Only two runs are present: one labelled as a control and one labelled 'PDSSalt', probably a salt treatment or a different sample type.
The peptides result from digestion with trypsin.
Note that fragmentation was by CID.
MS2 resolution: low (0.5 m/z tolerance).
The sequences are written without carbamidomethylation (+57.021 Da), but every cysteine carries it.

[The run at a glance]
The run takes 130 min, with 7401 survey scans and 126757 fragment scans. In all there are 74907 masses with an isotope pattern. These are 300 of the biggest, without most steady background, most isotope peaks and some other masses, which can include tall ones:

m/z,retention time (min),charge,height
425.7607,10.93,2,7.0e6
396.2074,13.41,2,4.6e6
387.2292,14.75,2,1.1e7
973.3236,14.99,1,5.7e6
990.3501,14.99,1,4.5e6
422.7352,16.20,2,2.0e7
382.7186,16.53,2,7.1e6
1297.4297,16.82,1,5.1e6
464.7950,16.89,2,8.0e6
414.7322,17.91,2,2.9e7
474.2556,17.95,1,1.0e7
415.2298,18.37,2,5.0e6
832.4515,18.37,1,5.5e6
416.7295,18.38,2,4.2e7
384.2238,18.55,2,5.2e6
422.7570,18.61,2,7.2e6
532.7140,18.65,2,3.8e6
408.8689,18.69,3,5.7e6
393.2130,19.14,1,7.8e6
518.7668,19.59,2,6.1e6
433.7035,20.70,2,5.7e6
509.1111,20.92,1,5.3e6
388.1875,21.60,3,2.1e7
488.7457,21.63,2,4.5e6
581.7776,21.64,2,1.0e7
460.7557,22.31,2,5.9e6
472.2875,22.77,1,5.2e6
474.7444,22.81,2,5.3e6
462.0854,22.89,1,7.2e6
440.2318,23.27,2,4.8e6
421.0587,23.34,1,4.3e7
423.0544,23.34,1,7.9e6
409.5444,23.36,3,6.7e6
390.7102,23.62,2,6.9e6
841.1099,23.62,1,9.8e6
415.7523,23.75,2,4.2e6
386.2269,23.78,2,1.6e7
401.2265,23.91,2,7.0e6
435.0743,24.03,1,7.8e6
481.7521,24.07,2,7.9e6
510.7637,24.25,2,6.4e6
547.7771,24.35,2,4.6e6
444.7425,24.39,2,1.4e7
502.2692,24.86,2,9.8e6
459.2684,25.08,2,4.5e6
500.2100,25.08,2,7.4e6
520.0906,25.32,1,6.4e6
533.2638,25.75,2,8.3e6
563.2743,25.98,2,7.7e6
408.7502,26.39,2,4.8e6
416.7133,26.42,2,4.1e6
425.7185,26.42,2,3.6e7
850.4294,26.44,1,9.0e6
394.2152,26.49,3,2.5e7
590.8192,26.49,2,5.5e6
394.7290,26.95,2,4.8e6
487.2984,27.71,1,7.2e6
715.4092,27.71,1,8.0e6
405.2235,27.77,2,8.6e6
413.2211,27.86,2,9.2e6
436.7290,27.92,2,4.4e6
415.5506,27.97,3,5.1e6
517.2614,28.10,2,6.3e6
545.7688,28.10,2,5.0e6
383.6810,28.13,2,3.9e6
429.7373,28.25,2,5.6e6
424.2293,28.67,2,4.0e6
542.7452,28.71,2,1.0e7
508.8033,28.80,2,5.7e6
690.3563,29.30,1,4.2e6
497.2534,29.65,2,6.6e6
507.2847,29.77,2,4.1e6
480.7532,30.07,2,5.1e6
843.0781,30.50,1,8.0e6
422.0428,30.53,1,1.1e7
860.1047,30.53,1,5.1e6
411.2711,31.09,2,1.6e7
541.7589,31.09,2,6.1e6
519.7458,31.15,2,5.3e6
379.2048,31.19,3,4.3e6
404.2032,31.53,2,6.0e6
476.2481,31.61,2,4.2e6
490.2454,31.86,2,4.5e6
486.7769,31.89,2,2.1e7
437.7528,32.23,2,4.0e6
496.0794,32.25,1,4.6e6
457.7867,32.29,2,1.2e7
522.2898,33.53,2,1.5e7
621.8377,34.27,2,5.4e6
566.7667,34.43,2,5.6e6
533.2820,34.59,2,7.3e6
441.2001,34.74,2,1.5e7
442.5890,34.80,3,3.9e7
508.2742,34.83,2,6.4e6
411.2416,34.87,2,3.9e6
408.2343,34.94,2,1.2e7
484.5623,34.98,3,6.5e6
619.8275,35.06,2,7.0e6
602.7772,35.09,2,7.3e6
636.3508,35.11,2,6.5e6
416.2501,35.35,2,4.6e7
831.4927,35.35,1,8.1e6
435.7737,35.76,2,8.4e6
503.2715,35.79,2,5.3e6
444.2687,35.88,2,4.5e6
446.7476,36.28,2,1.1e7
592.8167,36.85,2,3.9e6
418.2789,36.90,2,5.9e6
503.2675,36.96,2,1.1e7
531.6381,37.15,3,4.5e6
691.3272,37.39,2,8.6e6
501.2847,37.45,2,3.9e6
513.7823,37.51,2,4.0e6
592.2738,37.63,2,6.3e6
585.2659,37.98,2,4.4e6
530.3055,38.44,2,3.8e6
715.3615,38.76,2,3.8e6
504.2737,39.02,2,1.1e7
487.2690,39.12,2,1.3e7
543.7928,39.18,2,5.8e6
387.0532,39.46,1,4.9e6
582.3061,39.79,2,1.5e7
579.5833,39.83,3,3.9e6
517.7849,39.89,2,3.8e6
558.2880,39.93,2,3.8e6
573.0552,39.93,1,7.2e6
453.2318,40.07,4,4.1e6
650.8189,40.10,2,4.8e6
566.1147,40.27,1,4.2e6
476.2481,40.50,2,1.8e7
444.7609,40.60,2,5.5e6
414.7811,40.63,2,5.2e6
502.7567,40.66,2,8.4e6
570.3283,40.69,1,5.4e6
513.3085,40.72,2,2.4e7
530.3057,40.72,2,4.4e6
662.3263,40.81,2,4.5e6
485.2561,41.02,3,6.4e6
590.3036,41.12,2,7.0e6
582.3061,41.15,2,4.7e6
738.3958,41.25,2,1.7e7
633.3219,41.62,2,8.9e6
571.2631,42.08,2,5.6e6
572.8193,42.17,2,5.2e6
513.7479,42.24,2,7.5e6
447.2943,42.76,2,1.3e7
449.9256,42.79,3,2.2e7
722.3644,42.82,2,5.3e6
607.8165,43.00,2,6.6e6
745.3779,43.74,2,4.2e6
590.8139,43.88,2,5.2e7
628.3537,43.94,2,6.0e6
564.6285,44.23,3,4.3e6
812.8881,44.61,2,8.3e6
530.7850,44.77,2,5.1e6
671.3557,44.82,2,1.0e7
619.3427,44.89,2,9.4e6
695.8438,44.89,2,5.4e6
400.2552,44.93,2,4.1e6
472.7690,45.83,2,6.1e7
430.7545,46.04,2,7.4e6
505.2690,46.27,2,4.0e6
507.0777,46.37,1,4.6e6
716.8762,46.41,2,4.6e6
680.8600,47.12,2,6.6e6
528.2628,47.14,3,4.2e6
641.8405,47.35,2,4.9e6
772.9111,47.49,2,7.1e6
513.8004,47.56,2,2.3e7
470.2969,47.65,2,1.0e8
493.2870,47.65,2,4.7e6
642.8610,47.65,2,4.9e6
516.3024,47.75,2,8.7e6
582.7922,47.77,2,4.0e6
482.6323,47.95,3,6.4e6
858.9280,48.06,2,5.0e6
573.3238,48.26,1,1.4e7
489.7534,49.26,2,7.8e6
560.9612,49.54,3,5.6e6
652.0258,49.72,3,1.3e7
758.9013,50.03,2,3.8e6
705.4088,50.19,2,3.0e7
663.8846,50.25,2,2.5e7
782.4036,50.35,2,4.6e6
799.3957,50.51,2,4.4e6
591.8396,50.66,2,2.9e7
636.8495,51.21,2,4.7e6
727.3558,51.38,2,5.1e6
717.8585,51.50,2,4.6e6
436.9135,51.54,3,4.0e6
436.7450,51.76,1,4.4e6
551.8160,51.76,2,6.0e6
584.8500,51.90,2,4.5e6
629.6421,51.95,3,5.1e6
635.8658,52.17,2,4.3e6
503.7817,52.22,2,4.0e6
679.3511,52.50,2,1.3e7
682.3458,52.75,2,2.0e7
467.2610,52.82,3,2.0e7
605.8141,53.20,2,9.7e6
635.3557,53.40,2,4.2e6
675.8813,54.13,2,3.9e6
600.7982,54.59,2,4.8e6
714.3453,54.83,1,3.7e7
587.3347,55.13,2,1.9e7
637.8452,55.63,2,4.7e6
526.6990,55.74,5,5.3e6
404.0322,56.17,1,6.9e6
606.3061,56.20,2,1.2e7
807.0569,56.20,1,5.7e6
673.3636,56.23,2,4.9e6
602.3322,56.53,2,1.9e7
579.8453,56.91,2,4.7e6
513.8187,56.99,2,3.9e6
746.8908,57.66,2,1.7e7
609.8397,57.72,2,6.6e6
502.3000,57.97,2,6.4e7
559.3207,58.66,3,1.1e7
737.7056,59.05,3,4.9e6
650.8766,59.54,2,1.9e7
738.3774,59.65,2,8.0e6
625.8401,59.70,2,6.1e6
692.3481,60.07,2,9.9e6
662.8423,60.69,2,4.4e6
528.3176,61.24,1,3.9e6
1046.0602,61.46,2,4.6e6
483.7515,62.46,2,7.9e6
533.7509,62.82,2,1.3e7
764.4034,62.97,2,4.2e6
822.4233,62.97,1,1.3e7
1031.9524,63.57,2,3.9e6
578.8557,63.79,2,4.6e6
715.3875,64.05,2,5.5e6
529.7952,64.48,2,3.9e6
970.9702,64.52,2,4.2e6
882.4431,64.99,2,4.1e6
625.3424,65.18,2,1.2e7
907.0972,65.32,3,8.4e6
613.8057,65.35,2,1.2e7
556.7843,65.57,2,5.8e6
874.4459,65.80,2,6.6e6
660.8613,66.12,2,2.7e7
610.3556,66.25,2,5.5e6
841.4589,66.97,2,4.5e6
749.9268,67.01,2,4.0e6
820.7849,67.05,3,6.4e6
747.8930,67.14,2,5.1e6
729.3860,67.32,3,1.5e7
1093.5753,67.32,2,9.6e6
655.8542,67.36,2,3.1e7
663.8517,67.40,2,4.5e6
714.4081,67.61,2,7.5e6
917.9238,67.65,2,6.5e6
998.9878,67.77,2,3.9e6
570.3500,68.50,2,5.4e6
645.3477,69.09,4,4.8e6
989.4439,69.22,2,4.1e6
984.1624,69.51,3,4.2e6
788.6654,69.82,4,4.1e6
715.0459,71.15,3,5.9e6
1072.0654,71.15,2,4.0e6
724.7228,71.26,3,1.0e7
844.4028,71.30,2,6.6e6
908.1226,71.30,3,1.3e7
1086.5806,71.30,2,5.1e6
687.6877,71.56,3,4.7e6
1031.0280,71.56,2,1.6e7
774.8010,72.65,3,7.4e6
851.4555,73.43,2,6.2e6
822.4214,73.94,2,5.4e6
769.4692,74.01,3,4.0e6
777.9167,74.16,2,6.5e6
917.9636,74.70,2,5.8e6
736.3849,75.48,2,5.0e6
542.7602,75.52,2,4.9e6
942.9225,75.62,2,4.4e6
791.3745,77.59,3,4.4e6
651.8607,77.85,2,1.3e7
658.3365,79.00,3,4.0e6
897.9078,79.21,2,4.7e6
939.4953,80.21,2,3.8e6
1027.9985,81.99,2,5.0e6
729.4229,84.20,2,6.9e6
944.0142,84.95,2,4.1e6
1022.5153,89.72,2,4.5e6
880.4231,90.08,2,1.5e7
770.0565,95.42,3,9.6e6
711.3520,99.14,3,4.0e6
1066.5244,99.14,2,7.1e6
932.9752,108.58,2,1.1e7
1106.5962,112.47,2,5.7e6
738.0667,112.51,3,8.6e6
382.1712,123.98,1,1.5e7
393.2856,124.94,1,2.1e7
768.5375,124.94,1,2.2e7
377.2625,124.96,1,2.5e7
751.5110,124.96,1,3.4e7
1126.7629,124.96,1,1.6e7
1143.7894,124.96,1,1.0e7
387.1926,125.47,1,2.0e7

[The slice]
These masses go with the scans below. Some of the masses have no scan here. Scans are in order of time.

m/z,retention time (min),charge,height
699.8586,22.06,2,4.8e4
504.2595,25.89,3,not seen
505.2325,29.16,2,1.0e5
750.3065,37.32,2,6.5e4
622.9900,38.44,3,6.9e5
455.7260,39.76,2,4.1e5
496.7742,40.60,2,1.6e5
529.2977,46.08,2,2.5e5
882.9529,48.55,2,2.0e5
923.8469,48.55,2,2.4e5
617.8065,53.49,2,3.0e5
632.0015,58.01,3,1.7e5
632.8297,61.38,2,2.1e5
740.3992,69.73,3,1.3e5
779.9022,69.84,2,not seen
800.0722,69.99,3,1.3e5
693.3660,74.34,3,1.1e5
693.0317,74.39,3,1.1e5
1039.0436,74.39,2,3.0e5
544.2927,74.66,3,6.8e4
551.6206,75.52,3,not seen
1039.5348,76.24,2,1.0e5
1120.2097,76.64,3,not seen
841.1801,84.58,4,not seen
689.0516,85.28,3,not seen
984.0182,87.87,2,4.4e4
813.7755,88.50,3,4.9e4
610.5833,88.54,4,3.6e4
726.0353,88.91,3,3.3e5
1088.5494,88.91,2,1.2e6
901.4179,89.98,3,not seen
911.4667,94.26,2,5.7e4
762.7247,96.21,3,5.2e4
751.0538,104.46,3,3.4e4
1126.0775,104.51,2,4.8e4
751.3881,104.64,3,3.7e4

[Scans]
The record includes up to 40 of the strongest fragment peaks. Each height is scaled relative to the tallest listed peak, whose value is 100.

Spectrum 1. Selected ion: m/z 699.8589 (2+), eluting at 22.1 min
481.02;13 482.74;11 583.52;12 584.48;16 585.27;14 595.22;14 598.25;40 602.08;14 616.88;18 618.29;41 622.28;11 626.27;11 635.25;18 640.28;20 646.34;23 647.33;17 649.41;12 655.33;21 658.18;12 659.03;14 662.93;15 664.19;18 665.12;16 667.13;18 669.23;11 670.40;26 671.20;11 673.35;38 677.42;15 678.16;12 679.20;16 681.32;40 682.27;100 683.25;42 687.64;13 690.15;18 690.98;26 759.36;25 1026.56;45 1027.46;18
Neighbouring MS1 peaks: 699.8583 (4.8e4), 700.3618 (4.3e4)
Ions assigned: 759.36 [y6]; 1026.56 [y9 +PAV]; 649.41 [y12++ +EAA]; 640.28 [b7]; 622.28 [b7-H2O]; 690.98 [precursor-H2O++]; 1027.46 [y9 isotope]
Ranked matches:
1. TEAAPAVPEEEKK (prob. 90%)

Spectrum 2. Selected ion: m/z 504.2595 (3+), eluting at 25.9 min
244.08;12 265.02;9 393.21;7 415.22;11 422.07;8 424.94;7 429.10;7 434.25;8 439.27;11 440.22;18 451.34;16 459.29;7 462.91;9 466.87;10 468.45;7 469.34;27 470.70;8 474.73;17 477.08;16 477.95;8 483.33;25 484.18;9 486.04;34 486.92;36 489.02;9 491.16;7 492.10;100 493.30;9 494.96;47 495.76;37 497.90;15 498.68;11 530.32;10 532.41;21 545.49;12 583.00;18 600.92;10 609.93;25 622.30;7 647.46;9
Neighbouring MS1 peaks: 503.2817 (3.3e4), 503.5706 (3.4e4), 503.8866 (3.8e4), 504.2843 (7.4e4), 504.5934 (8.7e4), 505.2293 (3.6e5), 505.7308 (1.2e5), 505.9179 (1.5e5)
Ions assigned: 459.29 [y4]; 530.32 [y5 +A]; 477.08 [y9++]; 545.49 [y10++ +H]; 609.93 [y11++ +E]; 422.07 [b3 +YEE]; 491.16 [b8++]; 647.46 [b11++ +AIQ]; 265.02 [a2]
Ranked matches:
1. YEEHTIAHAIQAK (prob. 75%)

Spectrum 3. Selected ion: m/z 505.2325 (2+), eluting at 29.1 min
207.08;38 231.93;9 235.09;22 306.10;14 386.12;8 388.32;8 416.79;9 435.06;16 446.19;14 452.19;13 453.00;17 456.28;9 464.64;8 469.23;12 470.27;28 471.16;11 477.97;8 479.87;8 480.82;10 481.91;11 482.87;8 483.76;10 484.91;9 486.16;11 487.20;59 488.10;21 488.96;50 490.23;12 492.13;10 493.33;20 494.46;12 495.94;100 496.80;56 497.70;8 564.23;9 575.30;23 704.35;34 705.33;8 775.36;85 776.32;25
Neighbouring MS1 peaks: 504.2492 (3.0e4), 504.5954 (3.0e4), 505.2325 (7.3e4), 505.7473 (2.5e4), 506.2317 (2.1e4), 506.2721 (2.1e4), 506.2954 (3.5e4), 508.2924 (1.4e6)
Ions assigned: 446.19 [y4]; 575.30 [y5 +E]; 704.35 [y6 +E]; 775.36 [y7 +A]; 388.32 [y7++]; 235.09 [b2 +SF]; 306.10 [b3 +A]; 435.06 [b4 +E]; 564.23 [b5 +E]; 207.08 [a2]; 495.94 [precursor-H2O++]; 705.33 [y6 isotope]; 776.32 [y7 isotope]
Ranked matches:
1. SFAEEDVGR (prob. 99%)

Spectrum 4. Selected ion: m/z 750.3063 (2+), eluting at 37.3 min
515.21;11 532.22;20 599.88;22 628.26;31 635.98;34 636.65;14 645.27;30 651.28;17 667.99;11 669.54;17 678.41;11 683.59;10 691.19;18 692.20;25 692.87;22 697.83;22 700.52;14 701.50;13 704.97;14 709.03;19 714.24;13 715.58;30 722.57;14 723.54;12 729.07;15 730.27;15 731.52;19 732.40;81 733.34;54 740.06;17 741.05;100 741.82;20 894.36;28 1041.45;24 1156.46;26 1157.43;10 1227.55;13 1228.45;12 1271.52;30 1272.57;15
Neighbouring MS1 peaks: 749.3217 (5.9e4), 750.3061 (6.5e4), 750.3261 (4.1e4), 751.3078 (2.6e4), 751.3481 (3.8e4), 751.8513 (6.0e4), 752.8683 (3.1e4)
Ions assigned: 651.28 [y5]; 894.36 [y7 +DQ]; 1041.45 [y8 +F]; 1156.46 [y9 +D]; 1227.55 [y10 +A]; 678.41 [y11++ +Q]; 741.05 [precursor-H2O++]; 1157.43 [y9 isotope]; 1228.45 [y10 isotope]
Ranked matches:
1. SGQADFDQDMTER (prob. 99%)

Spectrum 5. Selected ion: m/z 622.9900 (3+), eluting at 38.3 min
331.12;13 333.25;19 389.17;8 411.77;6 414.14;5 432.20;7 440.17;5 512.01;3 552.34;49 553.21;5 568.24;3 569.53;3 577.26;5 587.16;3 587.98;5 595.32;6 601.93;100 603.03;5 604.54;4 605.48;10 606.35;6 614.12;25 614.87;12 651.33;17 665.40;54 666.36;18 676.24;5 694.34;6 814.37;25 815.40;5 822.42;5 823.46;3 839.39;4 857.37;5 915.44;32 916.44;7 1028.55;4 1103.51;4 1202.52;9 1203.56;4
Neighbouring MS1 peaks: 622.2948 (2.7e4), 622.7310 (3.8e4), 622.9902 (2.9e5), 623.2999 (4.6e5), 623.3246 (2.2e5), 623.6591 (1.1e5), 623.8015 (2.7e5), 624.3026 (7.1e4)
Ions assigned: 440.17 [y4]; 568.24 [y6 +GA]; 665.40 [y7 +P]; 333.25 [y7++]; 1103.51 [b16]; 552.34 [b16++]; 1202.52 [b17 +V]; 601.93 [b17++]; 651.33 [a10]; 666.36 [y7 isotope]; 1203.56 [b17 isotope]
Ranked matches:
1. AGGPGGPGGAPAGAGAVPGAPAPR (prob. 60%)

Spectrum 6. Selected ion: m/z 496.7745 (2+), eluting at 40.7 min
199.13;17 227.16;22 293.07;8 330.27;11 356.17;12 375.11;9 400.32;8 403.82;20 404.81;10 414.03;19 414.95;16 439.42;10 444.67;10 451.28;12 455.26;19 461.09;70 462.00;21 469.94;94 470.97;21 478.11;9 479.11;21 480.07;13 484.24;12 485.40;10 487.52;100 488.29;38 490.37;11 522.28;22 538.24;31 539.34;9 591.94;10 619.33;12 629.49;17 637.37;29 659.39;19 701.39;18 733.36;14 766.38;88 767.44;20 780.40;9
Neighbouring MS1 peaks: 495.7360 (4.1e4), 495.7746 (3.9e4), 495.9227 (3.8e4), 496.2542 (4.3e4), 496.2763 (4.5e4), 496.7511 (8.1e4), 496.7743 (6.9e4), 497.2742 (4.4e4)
Ions assigned: 375.11 [y3 +EAR]; 538.24 [y4 +Y]; 637.37 [y5 +V]; 766.38 [y6 +E]; 227.16 [b2 +LL]; 356.17 [b3 +E]; 455.26 [b4 +V]; 619.33 [y5-H2O]; 199.13 [a2]; 487.52 [precursor-H2O++]; 539.34 [y4 isotope]; 767.44 [y6 isotope]
Ranked matches:
1. LLEVYEAR (prob. 95%)

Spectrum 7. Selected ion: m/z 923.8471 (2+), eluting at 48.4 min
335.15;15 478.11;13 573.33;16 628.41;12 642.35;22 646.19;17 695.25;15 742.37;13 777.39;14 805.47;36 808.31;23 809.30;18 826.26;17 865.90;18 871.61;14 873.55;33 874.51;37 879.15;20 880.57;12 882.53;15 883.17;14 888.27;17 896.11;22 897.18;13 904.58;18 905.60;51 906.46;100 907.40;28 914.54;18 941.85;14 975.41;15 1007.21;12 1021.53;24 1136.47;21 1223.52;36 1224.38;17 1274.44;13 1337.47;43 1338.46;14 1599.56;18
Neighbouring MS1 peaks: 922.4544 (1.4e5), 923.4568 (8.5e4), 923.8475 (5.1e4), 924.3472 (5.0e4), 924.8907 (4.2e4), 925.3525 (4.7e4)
Ions assigned: 642.35 [y5]; 805.47 [y6 +Y]; 906.46 [y7 +T]; 1021.53 [y8 +D]; 1136.47 [y9 +D]; 1223.52 [y10 +S]; 1337.47 [y11 +N]; 880.57 [y14++ +CDF]; 826.26 [b7]; 808.31 [b7-H2O]; 335.15 [a3 or y3]; 1599.56 [b13 or y13]; 907.40 [y7 isotope]; 1224.38 [y10 isotope]; 1338.46 [y11 isotope]
Ranked matches:
1. SCDFNSDDTYCFSTK (prob. 99%)

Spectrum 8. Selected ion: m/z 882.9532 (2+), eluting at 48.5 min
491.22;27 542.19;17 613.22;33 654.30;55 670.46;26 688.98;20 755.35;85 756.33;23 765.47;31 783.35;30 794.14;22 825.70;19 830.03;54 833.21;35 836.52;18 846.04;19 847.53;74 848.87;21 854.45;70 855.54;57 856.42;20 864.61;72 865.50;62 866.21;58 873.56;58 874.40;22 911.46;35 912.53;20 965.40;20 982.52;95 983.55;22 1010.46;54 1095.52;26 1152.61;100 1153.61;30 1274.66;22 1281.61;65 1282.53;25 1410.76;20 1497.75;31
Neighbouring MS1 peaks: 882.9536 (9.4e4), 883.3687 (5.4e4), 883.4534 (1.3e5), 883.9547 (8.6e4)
Ions assigned: 491.22 [y5]; 654.30 [y6 +Y]; 755.35 [y7 +T]; 854.45 [y8 +V]; 982.52 [y9 +Q]; 1095.52 [y10 +L]; 1152.61 [y11 +G]; 1281.61 [y12 +E]; 1410.76 [y13 +E]; 1497.75 [y14 +S]; 847.53 [y16++ +PV]; 613.22 [b6]; 670.46 [b7 +G]; 783.35 [b8 +L]; 911.46 [b9 +Q]; 1010.46 [b10 +V]; 1274.66 [b12 +TY]; 965.40 [y9-NH3]; 756.33 [y7 isotope]; 912.53 [b9 isotope]; 983.55 [y9 isotope]; 1153.61 [y11 isotope]; 1282.53 [y12 isotope]
Ranked matches:
1. APVSEEGLQVTYGSTVK (prob. 99%)

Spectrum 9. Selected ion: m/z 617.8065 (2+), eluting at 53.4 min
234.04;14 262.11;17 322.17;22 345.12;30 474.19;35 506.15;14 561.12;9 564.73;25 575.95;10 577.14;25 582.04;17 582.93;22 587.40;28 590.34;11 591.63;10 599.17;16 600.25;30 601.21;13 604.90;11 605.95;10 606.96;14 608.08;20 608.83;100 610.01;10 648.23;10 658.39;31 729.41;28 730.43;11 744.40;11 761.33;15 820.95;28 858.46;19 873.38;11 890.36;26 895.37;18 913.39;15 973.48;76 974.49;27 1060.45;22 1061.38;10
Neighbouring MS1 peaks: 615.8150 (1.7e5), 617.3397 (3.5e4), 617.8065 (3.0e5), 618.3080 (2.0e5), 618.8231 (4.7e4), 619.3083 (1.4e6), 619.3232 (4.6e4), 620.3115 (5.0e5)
Ions assigned: 345.12 [y3 +GIR]; 474.19 [y4 +E]; 587.40 [y5 +L]; 658.39 [y6 +A]; 729.41 [y7 +A]; 858.46 [y8 +E]; 973.48 [y9 +D]; 262.11 [b2 +NF]; 506.15 [b4 +DE]; 577.14 [b5 +A]; 648.23 [b6 +A]; 761.33 [b7 +L]; 890.36 [b8 +E]; 1060.45 [b10 +GI]; 744.40 [b7-NH3]; 873.38 [b8-NH3]; 234.04 [a2]; 608.83 [precursor-H2O++]; 730.43 [y7 isotope]; 974.49 [y9 isotope]; 1061.38 [b10 isotope]
Ranked matches:
1. NFDEAALEGIR (prob. 99%)

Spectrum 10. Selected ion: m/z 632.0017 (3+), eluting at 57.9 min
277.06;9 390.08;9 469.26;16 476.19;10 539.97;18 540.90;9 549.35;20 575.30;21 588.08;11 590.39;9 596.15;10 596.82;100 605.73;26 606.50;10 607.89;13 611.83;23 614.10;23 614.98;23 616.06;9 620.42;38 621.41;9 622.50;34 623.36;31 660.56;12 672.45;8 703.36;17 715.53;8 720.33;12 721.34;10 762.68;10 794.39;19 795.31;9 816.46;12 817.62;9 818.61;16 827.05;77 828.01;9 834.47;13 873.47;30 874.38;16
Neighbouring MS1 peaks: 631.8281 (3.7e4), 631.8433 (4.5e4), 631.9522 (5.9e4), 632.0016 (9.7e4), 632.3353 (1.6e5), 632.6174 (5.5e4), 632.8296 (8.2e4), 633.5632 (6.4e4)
Ions assigned: 476.19 [y4]; 575.30 [y5 +V]; 703.36 [y6 +Q]; 816.46 [y7 +L]; 762.68 [y13++]; 827.05 [y14++ +E]; 539.97 [b9++]; 596.82 [b10++ +L]; 660.56 [b11++ +Q]
Ranked matches:
1. LQETLHDLQLQVEEAK (prob. 90%)

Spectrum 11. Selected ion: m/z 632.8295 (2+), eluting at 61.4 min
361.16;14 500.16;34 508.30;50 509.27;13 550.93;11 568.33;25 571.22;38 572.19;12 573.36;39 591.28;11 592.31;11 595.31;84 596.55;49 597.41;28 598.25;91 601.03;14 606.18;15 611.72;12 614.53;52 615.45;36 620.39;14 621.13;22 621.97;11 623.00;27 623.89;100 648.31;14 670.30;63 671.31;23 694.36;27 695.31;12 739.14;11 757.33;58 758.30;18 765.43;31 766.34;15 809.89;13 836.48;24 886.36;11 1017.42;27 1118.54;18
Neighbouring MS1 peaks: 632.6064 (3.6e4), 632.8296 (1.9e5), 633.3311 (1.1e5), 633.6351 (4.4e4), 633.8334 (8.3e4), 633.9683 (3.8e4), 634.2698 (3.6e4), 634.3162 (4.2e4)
Ions assigned: 361.16 [y3 +LTK]; 508.30 [y4 +F]; 595.31 [y5 +S]; 694.36 [y6 +V]; 765.43 [y7 +A]; 836.48 [y8 +A]; 568.33 [y12++]; 500.16 [b6]; 571.22 [b7 +A]; 670.30 [b8 +V]; 757.33 [b9 +S]; 1017.42 [b11 +FL]; 1118.54 [b12 +T]; 886.36 [b10-H2O]; 623.89 [precursor-H2O++]; 509.27 [y4 isotope]; 572.19 [b7 isotope]; 671.31 [b8 isotope]; 695.31 [y6 isotope]; 758.30 [b9 isotope]; 766.34 [y7 isotope]
Ranked matches:
1. (ac)-SGGGQAAVSFLTK (prob. 99%)

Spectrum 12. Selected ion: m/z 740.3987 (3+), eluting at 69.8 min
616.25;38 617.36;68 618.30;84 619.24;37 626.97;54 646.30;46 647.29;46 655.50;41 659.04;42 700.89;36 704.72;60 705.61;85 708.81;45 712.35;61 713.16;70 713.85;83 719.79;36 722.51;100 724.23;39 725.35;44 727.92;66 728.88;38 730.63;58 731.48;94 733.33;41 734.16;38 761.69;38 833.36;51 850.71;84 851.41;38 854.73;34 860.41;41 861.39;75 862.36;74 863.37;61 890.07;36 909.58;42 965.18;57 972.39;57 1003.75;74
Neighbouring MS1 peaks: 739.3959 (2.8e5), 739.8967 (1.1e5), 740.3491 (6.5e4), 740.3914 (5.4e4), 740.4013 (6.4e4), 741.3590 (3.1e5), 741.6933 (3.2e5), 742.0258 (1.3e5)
Ions assigned: 724.23 [y7]; 909.58 [y9 +GQ]; 626.97 [y13++]; 761.69 [y16++ +VGL]; 854.73 [y18++ +SV]; 890.07 [y19++ +A]; 1003.75 [y21++ +NI]; 655.50 [b14++]
Ranked matches:
1. VINIASVVGLTGNAGQANYSAAK with an M+1 precursor (prob. 65%)

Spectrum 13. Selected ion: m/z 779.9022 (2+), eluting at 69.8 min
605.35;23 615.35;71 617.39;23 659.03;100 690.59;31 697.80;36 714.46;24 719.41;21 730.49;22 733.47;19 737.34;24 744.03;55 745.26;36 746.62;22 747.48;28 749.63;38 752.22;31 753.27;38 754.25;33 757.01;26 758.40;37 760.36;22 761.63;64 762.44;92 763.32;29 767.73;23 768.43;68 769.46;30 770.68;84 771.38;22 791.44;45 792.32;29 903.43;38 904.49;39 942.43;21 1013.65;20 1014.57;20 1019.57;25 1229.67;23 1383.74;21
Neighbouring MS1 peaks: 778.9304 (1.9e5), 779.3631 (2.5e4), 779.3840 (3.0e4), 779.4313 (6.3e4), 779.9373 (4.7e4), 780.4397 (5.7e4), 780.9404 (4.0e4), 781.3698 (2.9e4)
Ions assigned: 605.35 [y5]; 903.43 [y8 +QGL]; 770.68 [precursor-H2O++]
Ranked matches:
1. NLEAEVQGLEELSK (prob. 40%)

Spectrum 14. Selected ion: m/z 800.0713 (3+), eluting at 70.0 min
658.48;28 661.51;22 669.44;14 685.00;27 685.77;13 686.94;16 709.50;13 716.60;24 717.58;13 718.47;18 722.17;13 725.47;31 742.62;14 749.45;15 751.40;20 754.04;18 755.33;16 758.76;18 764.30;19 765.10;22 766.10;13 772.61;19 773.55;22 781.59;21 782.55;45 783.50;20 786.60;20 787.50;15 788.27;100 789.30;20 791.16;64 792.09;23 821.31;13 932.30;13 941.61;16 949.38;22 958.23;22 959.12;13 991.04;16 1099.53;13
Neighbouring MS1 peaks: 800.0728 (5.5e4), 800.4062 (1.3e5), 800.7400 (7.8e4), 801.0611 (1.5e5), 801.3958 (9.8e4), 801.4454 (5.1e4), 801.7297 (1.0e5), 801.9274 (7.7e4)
Ions assigned: 949.38 [y8]; 669.44 [y11++ +FLQ]; 661.51 [b12++]; 725.47 [b13++ +Q]; 754.04 [b14++ +G]; 991.04 [b18++]
Ranked matches:
1. ELLATHPGLEFLQGTPEFQDR (prob. 90%)

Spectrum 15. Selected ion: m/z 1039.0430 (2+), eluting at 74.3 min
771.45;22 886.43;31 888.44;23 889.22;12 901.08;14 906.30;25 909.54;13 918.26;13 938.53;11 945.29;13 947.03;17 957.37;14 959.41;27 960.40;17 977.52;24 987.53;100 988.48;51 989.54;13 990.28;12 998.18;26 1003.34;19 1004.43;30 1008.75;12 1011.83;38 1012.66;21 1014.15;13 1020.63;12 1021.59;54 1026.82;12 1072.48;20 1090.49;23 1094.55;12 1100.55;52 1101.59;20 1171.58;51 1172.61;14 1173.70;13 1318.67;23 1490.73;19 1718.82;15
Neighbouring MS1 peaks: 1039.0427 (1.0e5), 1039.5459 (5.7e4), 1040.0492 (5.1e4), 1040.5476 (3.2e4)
Ions assigned: 771.45 [y8]; 886.43 [y9 +D]; 987.53 [y10 +T]; 1100.55 [y11 +I]; 1171.58 [y12 +A]; 1318.67 [y13 +F]; 1490.73 [y15 +GD]; 947.03 [y19++]; 906.30 [b9]; 977.52 [b10 +A]; 1090.49 [b11 +I]; 1718.82 [b18]; 888.44 [b9-H2O]; 959.41 [b10-H2O]; 1072.48 [b11-H2O]; 960.40 [b10-H2O isotope]; 988.48 [y10 isotope]; 1101.59 [y11 isotope]; 1172.61 [y12 isotope]
Ranked matches:
1. ALSLSDGDFAITDANGAVVLK (prob. 99%)

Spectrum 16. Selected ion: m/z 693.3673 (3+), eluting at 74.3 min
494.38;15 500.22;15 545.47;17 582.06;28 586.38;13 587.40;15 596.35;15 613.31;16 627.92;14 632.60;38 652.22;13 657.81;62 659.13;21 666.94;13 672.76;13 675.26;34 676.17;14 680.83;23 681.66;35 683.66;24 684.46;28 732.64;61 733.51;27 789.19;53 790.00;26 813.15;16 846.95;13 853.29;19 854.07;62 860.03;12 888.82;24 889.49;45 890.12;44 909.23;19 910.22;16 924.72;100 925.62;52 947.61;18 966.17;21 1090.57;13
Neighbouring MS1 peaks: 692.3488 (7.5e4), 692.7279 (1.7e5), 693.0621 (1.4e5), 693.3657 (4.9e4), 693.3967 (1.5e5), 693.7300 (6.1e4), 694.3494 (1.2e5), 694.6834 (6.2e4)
Ions assigned: 494.38 [y10++]; 846.95 [y17++]; 587.40 [b6]; 1090.57 [b11]; 596.35 [b12++ +T]; 860.03 [b18++]; 966.17 [b20++ +VL]; 586.38 [y6 or y12++]
Ranked matches:
1. ALSLSDGDFAITDANGAVVLK with an M+1 precursor (prob. 60%)

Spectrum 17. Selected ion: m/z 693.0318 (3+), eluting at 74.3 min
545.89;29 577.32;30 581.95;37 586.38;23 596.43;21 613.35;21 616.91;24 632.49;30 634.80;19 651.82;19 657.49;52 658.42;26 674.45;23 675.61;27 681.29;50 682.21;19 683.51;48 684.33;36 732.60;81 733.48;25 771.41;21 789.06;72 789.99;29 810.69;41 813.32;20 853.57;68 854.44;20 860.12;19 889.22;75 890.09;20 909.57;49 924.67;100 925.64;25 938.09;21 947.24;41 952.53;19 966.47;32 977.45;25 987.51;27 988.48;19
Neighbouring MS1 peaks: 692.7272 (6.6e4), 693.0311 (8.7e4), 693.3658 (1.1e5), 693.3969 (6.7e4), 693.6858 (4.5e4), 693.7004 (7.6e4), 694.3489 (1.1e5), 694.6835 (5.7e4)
Same neutral mass as scan 15, in a different charge state and at about the same time. Recurring here: scan 15's b10, y8, y10 and y19++.
Ions assigned: 771.41 [y8]; 987.51 [y10 +TD]; 947.24 [y19++]; 977.45 [b10]; 545.89 [b11++ +I]; 596.43 [b12++ +T]; 810.69 [b17++]; 860.12 [b18++ +V]; 909.57 [b19++ +V]; 966.47 [b20++ +L]; 586.38 [y6 or y12++]; 988.48 [y10 isotope]
Ranked matches:
1. ALSLSDGDFAITDANGAVVLK (prob. 90%)

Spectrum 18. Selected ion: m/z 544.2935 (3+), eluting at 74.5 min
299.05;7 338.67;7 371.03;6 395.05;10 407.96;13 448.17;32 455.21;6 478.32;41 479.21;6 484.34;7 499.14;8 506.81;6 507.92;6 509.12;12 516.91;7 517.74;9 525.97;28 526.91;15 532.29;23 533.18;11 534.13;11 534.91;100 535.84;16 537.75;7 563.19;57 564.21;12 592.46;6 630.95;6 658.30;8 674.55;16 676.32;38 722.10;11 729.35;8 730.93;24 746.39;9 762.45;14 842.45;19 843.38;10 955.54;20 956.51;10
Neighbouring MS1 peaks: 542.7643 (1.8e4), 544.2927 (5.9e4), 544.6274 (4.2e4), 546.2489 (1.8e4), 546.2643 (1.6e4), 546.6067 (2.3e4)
Ions assigned: 448.17 [y4]; 563.19 [y5 +D]; 676.32 [y6 +L]; 338.67 [y6++]; 630.95 [y12++]; 674.55 [y13++ +S]; 730.93 [y14++ +L]; 729.35 [b8]; 842.45 [b9 +L]; 955.54 [b10 +L]; 478.32 [b10++]; 534.91 [b11++ +L]; 592.46 [b12++ +D]; 722.10 [y14-H2O++]; 525.97 [b11-H2O++]; 564.21 [y5 isotope]; 843.38 [b9 isotope]; 956.51 [b10 isotope]
Ranked matches:
1. GLLSTDAALLLDGDTR (prob. 99%)

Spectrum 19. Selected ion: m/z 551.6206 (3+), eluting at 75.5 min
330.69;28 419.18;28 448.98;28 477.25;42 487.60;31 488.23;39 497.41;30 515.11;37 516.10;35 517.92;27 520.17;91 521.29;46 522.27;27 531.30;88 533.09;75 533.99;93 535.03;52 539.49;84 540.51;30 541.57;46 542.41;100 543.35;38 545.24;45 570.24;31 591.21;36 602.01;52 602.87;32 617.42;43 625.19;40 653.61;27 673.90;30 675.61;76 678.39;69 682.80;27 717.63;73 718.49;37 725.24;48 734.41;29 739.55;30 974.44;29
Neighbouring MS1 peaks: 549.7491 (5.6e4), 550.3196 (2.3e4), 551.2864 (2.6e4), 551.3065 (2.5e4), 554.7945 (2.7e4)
Ions assigned: 419.18 [y3 +MLR]; 520.17 [y4 +T]; 591.21 [y5 +A]; 678.39 [y6 +S]; 541.57 [y10++]; 570.24 [b7]; 974.44 [b11]; 488.23 [b11++]; 531.30 [b12++ +S]; 617.42 [b14++ +AT]; 682.80 [b15++ +M]; 739.55 [b16++ +L]; 653.61 [y13-H2O++]; 545.24 [precursor-H2O+++]
Ranked matches:
1. AEGAAGLFSGISATMLR with an M+1 precursor (prob. 90%)

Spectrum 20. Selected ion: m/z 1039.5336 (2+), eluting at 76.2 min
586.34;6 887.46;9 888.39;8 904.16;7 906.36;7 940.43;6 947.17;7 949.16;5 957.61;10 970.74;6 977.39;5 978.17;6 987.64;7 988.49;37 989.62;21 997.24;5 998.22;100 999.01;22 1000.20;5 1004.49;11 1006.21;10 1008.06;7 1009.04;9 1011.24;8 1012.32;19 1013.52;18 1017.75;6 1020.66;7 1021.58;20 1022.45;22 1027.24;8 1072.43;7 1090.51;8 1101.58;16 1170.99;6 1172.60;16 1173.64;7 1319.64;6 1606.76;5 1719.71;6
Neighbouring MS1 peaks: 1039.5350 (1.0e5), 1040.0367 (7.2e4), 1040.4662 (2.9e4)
Against scan 15, this peptide measures about 0.98 Da heavier. Recurring here: that scan's b9, b10 and b11.
Ions assigned: 586.34 [y6]; 887.46 [y9 +DAN(deam)]; 988.49 [y10 +T]; 1101.58 [y11 +I]; 1172.60 [y12 +A]; 1319.64 [y13 +F]; 1606.76 [y16 +DGD]; 904.16 [y18++ +LS]; 1004.49 [y20++ +LS]; 906.36 [b9]; 977.39 [b10 +A]; 1090.51 [b11 +I]; 1719.71 [b18]; 1072.43 [b11-H2O]; 989.62 [y10 isotope]
Ranked matches:
1. ALSLSDGDFAITDAN(deam)GAVVLK (prob. 95%)

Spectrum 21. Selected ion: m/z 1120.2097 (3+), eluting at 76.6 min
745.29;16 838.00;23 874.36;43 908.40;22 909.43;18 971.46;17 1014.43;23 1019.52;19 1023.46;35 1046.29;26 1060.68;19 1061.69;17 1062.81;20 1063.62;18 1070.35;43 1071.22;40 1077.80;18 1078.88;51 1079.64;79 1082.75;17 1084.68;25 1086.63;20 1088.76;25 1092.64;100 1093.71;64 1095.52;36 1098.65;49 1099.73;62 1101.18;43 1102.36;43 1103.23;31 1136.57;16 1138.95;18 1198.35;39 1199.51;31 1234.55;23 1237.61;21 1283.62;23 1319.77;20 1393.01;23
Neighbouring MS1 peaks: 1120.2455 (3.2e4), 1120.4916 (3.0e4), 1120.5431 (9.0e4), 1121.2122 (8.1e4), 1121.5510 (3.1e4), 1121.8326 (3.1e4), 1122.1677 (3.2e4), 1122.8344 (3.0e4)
Ions assigned: 745.29 [y6]; 908.40 [y7 +Y]; 1136.57 [y9 +DL]; 1237.61 [y10 +T]; 1077.80 [y19++]; 874.36 [b8]; 971.46 [b9 +P]; 838.00 [b16-H2O++]
Ranked matches:
1. IAVQDPSYPAYVDSSVIMGQTDLYQQDVQK (prob. 55%)

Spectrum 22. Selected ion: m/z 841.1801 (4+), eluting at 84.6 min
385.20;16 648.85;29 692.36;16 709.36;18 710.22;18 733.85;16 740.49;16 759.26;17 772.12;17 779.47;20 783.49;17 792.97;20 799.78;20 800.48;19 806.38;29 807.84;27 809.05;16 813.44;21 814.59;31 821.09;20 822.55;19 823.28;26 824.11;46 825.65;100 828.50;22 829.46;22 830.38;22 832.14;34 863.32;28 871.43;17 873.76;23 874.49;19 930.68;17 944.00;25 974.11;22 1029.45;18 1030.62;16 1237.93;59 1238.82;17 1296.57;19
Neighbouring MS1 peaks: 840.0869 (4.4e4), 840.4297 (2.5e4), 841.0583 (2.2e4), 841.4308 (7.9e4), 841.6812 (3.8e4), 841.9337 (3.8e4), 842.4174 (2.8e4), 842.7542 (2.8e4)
Ions assigned: 873.76 [y15++]; 930.68 [y16++ +L]; 974.11 [y17++ +S]; 1237.93 [y22++]; 825.65 [y22+++]; 863.32 [y23+++ +L]; 944.00 [y25+++ +QN]; 871.43 [b7-NH3]
Ranked matches:
1. QFQEQNLPGFLLSLSTELATNEKPEESRR (prob. 90%)

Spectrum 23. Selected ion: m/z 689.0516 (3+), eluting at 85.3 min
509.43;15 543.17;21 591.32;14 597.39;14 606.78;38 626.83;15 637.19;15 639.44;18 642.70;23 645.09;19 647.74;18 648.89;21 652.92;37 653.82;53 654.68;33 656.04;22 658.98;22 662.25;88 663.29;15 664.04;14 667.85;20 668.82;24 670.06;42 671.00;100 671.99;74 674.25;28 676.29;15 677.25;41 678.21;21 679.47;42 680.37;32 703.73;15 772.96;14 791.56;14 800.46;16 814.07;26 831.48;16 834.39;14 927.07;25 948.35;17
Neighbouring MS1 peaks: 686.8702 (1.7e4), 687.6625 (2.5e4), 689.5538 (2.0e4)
Ions assigned: 543.17 [y5]; 814.07 [y15++]; 927.07 [y17++ +LI]; 679.47 [b13-H2O++]
Ranked matches:
1. IVLIPVVVAVDCPFPPSDK (prob. 60%)

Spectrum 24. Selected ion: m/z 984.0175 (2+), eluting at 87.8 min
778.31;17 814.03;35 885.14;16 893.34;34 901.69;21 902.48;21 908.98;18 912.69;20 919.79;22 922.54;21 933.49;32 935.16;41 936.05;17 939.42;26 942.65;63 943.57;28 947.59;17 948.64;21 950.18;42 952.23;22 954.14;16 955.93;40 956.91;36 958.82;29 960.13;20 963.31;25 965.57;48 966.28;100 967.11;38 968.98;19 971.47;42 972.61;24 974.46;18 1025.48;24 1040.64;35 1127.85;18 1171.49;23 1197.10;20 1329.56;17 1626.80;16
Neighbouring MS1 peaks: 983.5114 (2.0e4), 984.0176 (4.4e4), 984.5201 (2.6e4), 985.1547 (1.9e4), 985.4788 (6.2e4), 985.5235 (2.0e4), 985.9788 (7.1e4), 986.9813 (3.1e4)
Ions assigned: 893.34 [y8]; 1040.64 [y9 +F]; 1171.49 [y10 +M]; 1329.56 [y12 +SA]; 1626.80 [y15 +PIS]; 814.03 [y15++]; 778.31 [y7 or b8-H2O]
Ranked matches:
1. LLNPISSAMFDQFVSIGK (prob. 90%)

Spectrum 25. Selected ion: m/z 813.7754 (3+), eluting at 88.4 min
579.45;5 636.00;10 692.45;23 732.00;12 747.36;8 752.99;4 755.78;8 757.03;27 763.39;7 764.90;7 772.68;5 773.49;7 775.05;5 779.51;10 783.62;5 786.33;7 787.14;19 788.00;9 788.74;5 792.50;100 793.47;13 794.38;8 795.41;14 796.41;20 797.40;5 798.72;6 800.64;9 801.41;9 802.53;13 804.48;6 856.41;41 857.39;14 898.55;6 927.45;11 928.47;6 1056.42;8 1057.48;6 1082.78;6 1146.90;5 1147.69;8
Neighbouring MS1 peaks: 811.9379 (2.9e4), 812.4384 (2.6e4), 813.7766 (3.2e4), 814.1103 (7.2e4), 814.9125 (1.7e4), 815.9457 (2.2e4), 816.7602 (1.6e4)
Ions assigned: 856.41 [y8]; 927.45 [y9 +A]; 1056.42 [y10 +E]; 755.78 [y14++]; 579.45 [b10++]; 636.00 [b11++ +L]; 692.45 [b12++ +L]; 757.03 [b13++ +E]; 792.50 [b14++ +A]; 898.55 [b16++ +PD]; 1082.78 [b20++]; 857.39 [y8 isotope]; 928.47 [y9 isotope]; 1057.48 [y10 isotope]
Ranked matches:
1. VHDTIHLLLDLLEAPDPASLEK (prob. 90%)

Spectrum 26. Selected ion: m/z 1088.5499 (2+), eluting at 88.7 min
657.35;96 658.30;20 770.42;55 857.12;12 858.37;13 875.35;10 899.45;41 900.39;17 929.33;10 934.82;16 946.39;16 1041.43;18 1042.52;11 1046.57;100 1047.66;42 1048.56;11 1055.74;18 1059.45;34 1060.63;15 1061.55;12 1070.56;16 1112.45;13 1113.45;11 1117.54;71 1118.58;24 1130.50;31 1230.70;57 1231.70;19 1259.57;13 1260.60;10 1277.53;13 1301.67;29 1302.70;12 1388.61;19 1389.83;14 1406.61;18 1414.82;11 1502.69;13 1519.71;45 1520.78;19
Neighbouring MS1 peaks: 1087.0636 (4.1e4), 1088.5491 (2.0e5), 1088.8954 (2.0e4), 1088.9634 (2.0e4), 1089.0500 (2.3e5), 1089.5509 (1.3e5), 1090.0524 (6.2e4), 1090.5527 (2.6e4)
Ions assigned: 657.35 [y6]; 770.42 [y7 +L]; 899.45 [y8 +E]; 1046.57 [y9 +F]; 1117.54 [y10 +A]; 1230.70 [y11 +L]; 1301.67 [y12 +A]; 1414.82 [y13 +L]; 875.35 [b9]; 946.39 [b10 +A]; 1059.45 [b11 +L]; 1130.50 [b12 +A]; 1277.53 [b13 +F]; 1406.61 [b14 +E]; 1519.71 [b15 +L]; 858.37 [b9-NH3]; 929.33 [b10-NH3]; 1041.43 [b11-H2O]; 1112.45 [b12-H2O]; 1259.57 [b13-H2O]; 1388.61 [b14-H2O]; 1502.69 [b15-NH3]; 658.30 [y6 isotope]; 900.39 [y8 isotope]; 1042.52 [b11-H2O isotope]; 1047.66 [y9 isotope]; 1060.63 [b11 isotope]; 1118.58 [y10 isotope]; 1231.70 [y11 isotope]; 1260.60 [b13-H2O isotope]; 1302.70 [y12 isotope]; 1520.78 [b15 isotope]
Ranked matches:
1. AADSSNTDLALAFELPGGWLK (prob. 90%)

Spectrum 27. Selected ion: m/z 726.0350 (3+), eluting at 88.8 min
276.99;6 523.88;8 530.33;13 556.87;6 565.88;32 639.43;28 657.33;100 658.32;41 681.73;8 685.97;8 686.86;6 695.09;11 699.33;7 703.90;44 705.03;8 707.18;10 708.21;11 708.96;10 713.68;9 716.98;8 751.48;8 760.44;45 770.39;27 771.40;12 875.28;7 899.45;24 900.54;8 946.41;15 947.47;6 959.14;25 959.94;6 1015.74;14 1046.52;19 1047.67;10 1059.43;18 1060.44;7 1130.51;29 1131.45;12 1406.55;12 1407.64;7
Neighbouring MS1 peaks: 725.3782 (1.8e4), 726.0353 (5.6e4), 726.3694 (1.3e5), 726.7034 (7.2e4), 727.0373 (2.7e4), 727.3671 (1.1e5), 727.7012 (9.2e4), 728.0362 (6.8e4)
Same neutral mass as scan 26, at another charge and at about the same time. Recurring here: that scan's b10, b11, b12, b14, y6, y7, y8 and y9.
Ions assigned: 657.33 [y6]; 770.39 [y7 +L]; 899.45 [y8 +E]; 1046.52 [y9 +F]; 523.88 [y9++]; 708.21 [y13++]; 875.28 [b9]; 946.41 [b10 +A]; 1059.43 [b11 +L]; 530.33 [b11++]; 1130.51 [b12 +A]; 565.88 [b12++]; 639.43 [b13++ +F]; 1406.55 [b14 +E]; 703.90 [b14++]; 760.44 [b15++ +L]; 959.14 [b19++]; 1015.74 [b20++ +L]; 556.87 [b12-H2O++]; 751.48 [b15-H2O++]; 658.32 [y6 isotope]; 771.40 [y7 isotope]; 900.54 [y8 isotope]; 947.47 [b10 isotope]; 1047.67 [y9 isotope]; 1060.44 [b11 isotope]; 1131.45 [b12 isotope]; 1407.64 [b14 isotope]
Ranked matches:
1. AADSSNTDLALAFELPGGWLK (prob. 90%)

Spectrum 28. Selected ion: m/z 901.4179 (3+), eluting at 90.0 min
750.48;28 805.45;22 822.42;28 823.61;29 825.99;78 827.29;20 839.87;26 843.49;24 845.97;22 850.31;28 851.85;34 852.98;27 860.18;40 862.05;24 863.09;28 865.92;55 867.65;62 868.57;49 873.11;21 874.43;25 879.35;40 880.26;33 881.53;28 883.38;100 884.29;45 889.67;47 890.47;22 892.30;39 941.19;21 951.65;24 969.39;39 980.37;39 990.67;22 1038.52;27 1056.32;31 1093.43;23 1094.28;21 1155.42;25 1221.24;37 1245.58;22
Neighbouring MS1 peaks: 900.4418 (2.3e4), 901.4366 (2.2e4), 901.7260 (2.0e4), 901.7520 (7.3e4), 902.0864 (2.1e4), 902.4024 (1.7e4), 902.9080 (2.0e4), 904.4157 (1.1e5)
Ions assigned: 750.48 [y6]; 879.35 [y7 +E]; 980.37 [y8 +T]; 1093.43 [y9 +L]; 867.65 [y15++]; 941.19 [y16++ +F]; 990.67 [y17++ +V]; 822.42 [b8]; 969.39 [b9 +F]; 1056.32 [b10 +S]; 862.05 [b16++]; 1155.42 [b21++]; 1221.24 [b22++ +M]; 1038.52 [b10-H2O]; 805.45 [b15++ or b8-NH3]
Ranked matches:
1. NVYDSGSVFSPEVLDLTEEDLMDK (prob. 90%)

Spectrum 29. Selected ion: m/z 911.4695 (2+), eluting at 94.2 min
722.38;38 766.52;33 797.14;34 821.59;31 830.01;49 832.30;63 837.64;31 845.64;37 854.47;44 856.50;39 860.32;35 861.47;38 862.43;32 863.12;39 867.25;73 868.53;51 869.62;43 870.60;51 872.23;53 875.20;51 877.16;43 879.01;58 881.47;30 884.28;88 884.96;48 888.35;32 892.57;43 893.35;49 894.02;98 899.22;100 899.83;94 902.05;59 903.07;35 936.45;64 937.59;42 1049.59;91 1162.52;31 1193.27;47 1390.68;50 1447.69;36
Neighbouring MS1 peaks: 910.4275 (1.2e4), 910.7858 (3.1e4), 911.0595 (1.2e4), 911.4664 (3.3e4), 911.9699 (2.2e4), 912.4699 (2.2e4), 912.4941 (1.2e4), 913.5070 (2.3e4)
Ions assigned: 722.38 [y6]; 821.59 [y7 +V]; 936.45 [y8 +D]; 1049.59 [y9 +L]; 1162.52 [y10 +L]; 1390.68 [y12 +PM]; 1447.69 [y13 +G]; 937.59 [y8 isotope]
Ranked matches:
1. SAESGPMLLDVLEGYLK (prob. 99%)

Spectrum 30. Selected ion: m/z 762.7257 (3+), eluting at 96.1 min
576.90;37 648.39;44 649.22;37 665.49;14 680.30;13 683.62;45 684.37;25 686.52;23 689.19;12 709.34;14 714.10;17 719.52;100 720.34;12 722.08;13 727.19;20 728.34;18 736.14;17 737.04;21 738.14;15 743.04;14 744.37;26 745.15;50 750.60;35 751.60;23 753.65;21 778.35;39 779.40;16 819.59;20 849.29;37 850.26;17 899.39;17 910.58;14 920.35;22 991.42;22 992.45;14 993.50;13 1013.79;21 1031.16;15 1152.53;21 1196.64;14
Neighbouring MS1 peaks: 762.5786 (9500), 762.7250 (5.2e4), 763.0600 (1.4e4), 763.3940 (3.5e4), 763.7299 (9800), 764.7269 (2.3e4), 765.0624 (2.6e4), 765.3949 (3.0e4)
Ions assigned: 649.22 [y6]; 778.35 [y7 +E]; 849.29 [y8 +A]; 920.35 [y9 +A]; 991.42 [y10 +A]; 1196.64 [b12]; 648.39 [b13++ +V]; 683.62 [b14++ +A]; 719.52 [b15++ +A]; 819.59 [b17++ +AE]; 899.39 [b18++ +C]; 1013.79 [b20++ +LD]; 779.40 [y7 isotope]; 850.26 [y8 isotope]; 992.45 [y10 isotope]
Ranked matches:
1. VGETLAALAQLEVAAAECLDGGK (prob. 90%)

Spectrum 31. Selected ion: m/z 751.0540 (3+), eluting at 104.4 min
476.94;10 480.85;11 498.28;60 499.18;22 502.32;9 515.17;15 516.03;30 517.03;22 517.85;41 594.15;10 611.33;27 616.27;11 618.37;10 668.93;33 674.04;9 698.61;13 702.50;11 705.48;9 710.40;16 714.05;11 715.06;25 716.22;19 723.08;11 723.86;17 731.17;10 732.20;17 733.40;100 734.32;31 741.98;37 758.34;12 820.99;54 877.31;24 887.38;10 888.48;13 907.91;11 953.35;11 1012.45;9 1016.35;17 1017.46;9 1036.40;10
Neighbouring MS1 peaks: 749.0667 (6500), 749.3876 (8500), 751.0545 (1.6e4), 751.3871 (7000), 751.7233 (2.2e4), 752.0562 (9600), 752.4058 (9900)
Ions assigned: 498.28 [y4]; 611.33 [y5 +I]; 758.34 [y6 +F]; 887.38 [y7 +E]; 1016.35 [y8 +E]; 1012.45 [y17++]; 888.48 [b8]; 618.37 [b11++ +FSI]; 820.99 [b14++ +EEF]; 877.31 [b15++ +I]; 499.18 [y4 isotope]; 1017.46 [y8 isotope]
Ranked matches:
1. DIVTESDQFSIEEFIPLLR (prob. 90%)

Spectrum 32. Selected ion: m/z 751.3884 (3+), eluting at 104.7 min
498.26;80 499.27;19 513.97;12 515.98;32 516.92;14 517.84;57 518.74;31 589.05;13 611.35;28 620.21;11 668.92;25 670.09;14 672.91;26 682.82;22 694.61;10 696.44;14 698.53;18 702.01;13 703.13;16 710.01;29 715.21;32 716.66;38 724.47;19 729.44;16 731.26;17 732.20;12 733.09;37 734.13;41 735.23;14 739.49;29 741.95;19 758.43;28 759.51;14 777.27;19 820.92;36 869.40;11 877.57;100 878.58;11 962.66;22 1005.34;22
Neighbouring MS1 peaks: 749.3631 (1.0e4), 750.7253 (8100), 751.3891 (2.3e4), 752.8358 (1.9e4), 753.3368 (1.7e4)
Ions assigned: 498.26 [y4]; 611.35 [y5 +I]; 758.43 [y6 +F]; 962.66 [y16++]; 820.92 [b14++]; 877.57 [b15++ +I]; 682.82 [b12++ or y11++]; 499.27 [y4 isotope]; 759.51 [y6 isotope]
Ranked matches:
1. DIVTESDQFSIEEFIPLLR with an M+1 precursor (prob. 90%)

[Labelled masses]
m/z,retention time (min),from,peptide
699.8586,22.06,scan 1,TEAAPAVPEEEKK
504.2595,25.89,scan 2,YEEHTIAHAIQAK (uncertain)
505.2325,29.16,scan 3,SFAEEDVGR
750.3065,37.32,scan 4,SGQADFDQDMTER
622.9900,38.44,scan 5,AGGPGGPGGAPAGAGAVPGAPAPR (uncertain)
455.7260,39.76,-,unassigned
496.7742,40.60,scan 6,LLEVYEAR
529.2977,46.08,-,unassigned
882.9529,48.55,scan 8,APVSEEGLQVTYGSTVK
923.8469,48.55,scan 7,SCDFNSDDTYCFSTK
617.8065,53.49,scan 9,NFDEAALEGIR
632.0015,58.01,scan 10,LQETLHDLQLQVEEAK
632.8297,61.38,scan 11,(ac)-SGGGQAAVSFLTK
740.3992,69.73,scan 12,VINIASVVGLTGNAGQANYSAAK with an M+1 precursor (uncertain)
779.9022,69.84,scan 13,NLEAEVQGLEELSK (only a guess)
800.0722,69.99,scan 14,ELLATHPGLEFLQGTPEFQDR
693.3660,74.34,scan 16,ALSLSDGDFAITDANGAVVLK with an M+1 precursor (uncertain)
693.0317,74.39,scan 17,ALSLSDGDFAITDANGAVVLK
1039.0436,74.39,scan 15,ALSLSDGDFAITDANGAVVLK
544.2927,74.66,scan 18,GLLSTDAALLLDGDTR
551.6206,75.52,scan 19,AEGAAGLFSGISATMLR with an M+1 precursor
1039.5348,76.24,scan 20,ALSLSDGDFAITDAN(deam)GAVVLK
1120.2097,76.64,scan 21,IAVQDPSYPAYVDSSVIMGQTDLYQQDVQK (uncertain)
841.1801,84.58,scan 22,QFQEQNLPGFLLSLSTELATNEKPEESRR
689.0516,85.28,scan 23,IVLIPVVVAVDCPFPPSDK (uncertain)
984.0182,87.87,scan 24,LLNPISSAMFDQFVSIGK
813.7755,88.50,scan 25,VHDTIHLLLDLLEAPDPASLEK
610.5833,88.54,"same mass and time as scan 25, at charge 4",VHDTIHLLLDLLEAPDPASLEK
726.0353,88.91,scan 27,AADSSNTDLALAFELPGGWLK
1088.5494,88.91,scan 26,AADSSNTDLALAFELPGGWLK
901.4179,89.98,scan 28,NVYDSGSVFSPEVLDLTEEDLMDK
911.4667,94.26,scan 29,SAESGPMLLDVLEGYLK
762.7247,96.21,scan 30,VGETLAALAQLEVAAAECLDGGK
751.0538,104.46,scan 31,DIVTESDQFSIEEFIPLLR
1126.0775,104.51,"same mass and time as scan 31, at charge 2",DIVTESDQFSIEEFIPLLR
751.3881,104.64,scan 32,DIVTESDQFSIEEFIPLLR with an M+1 precursor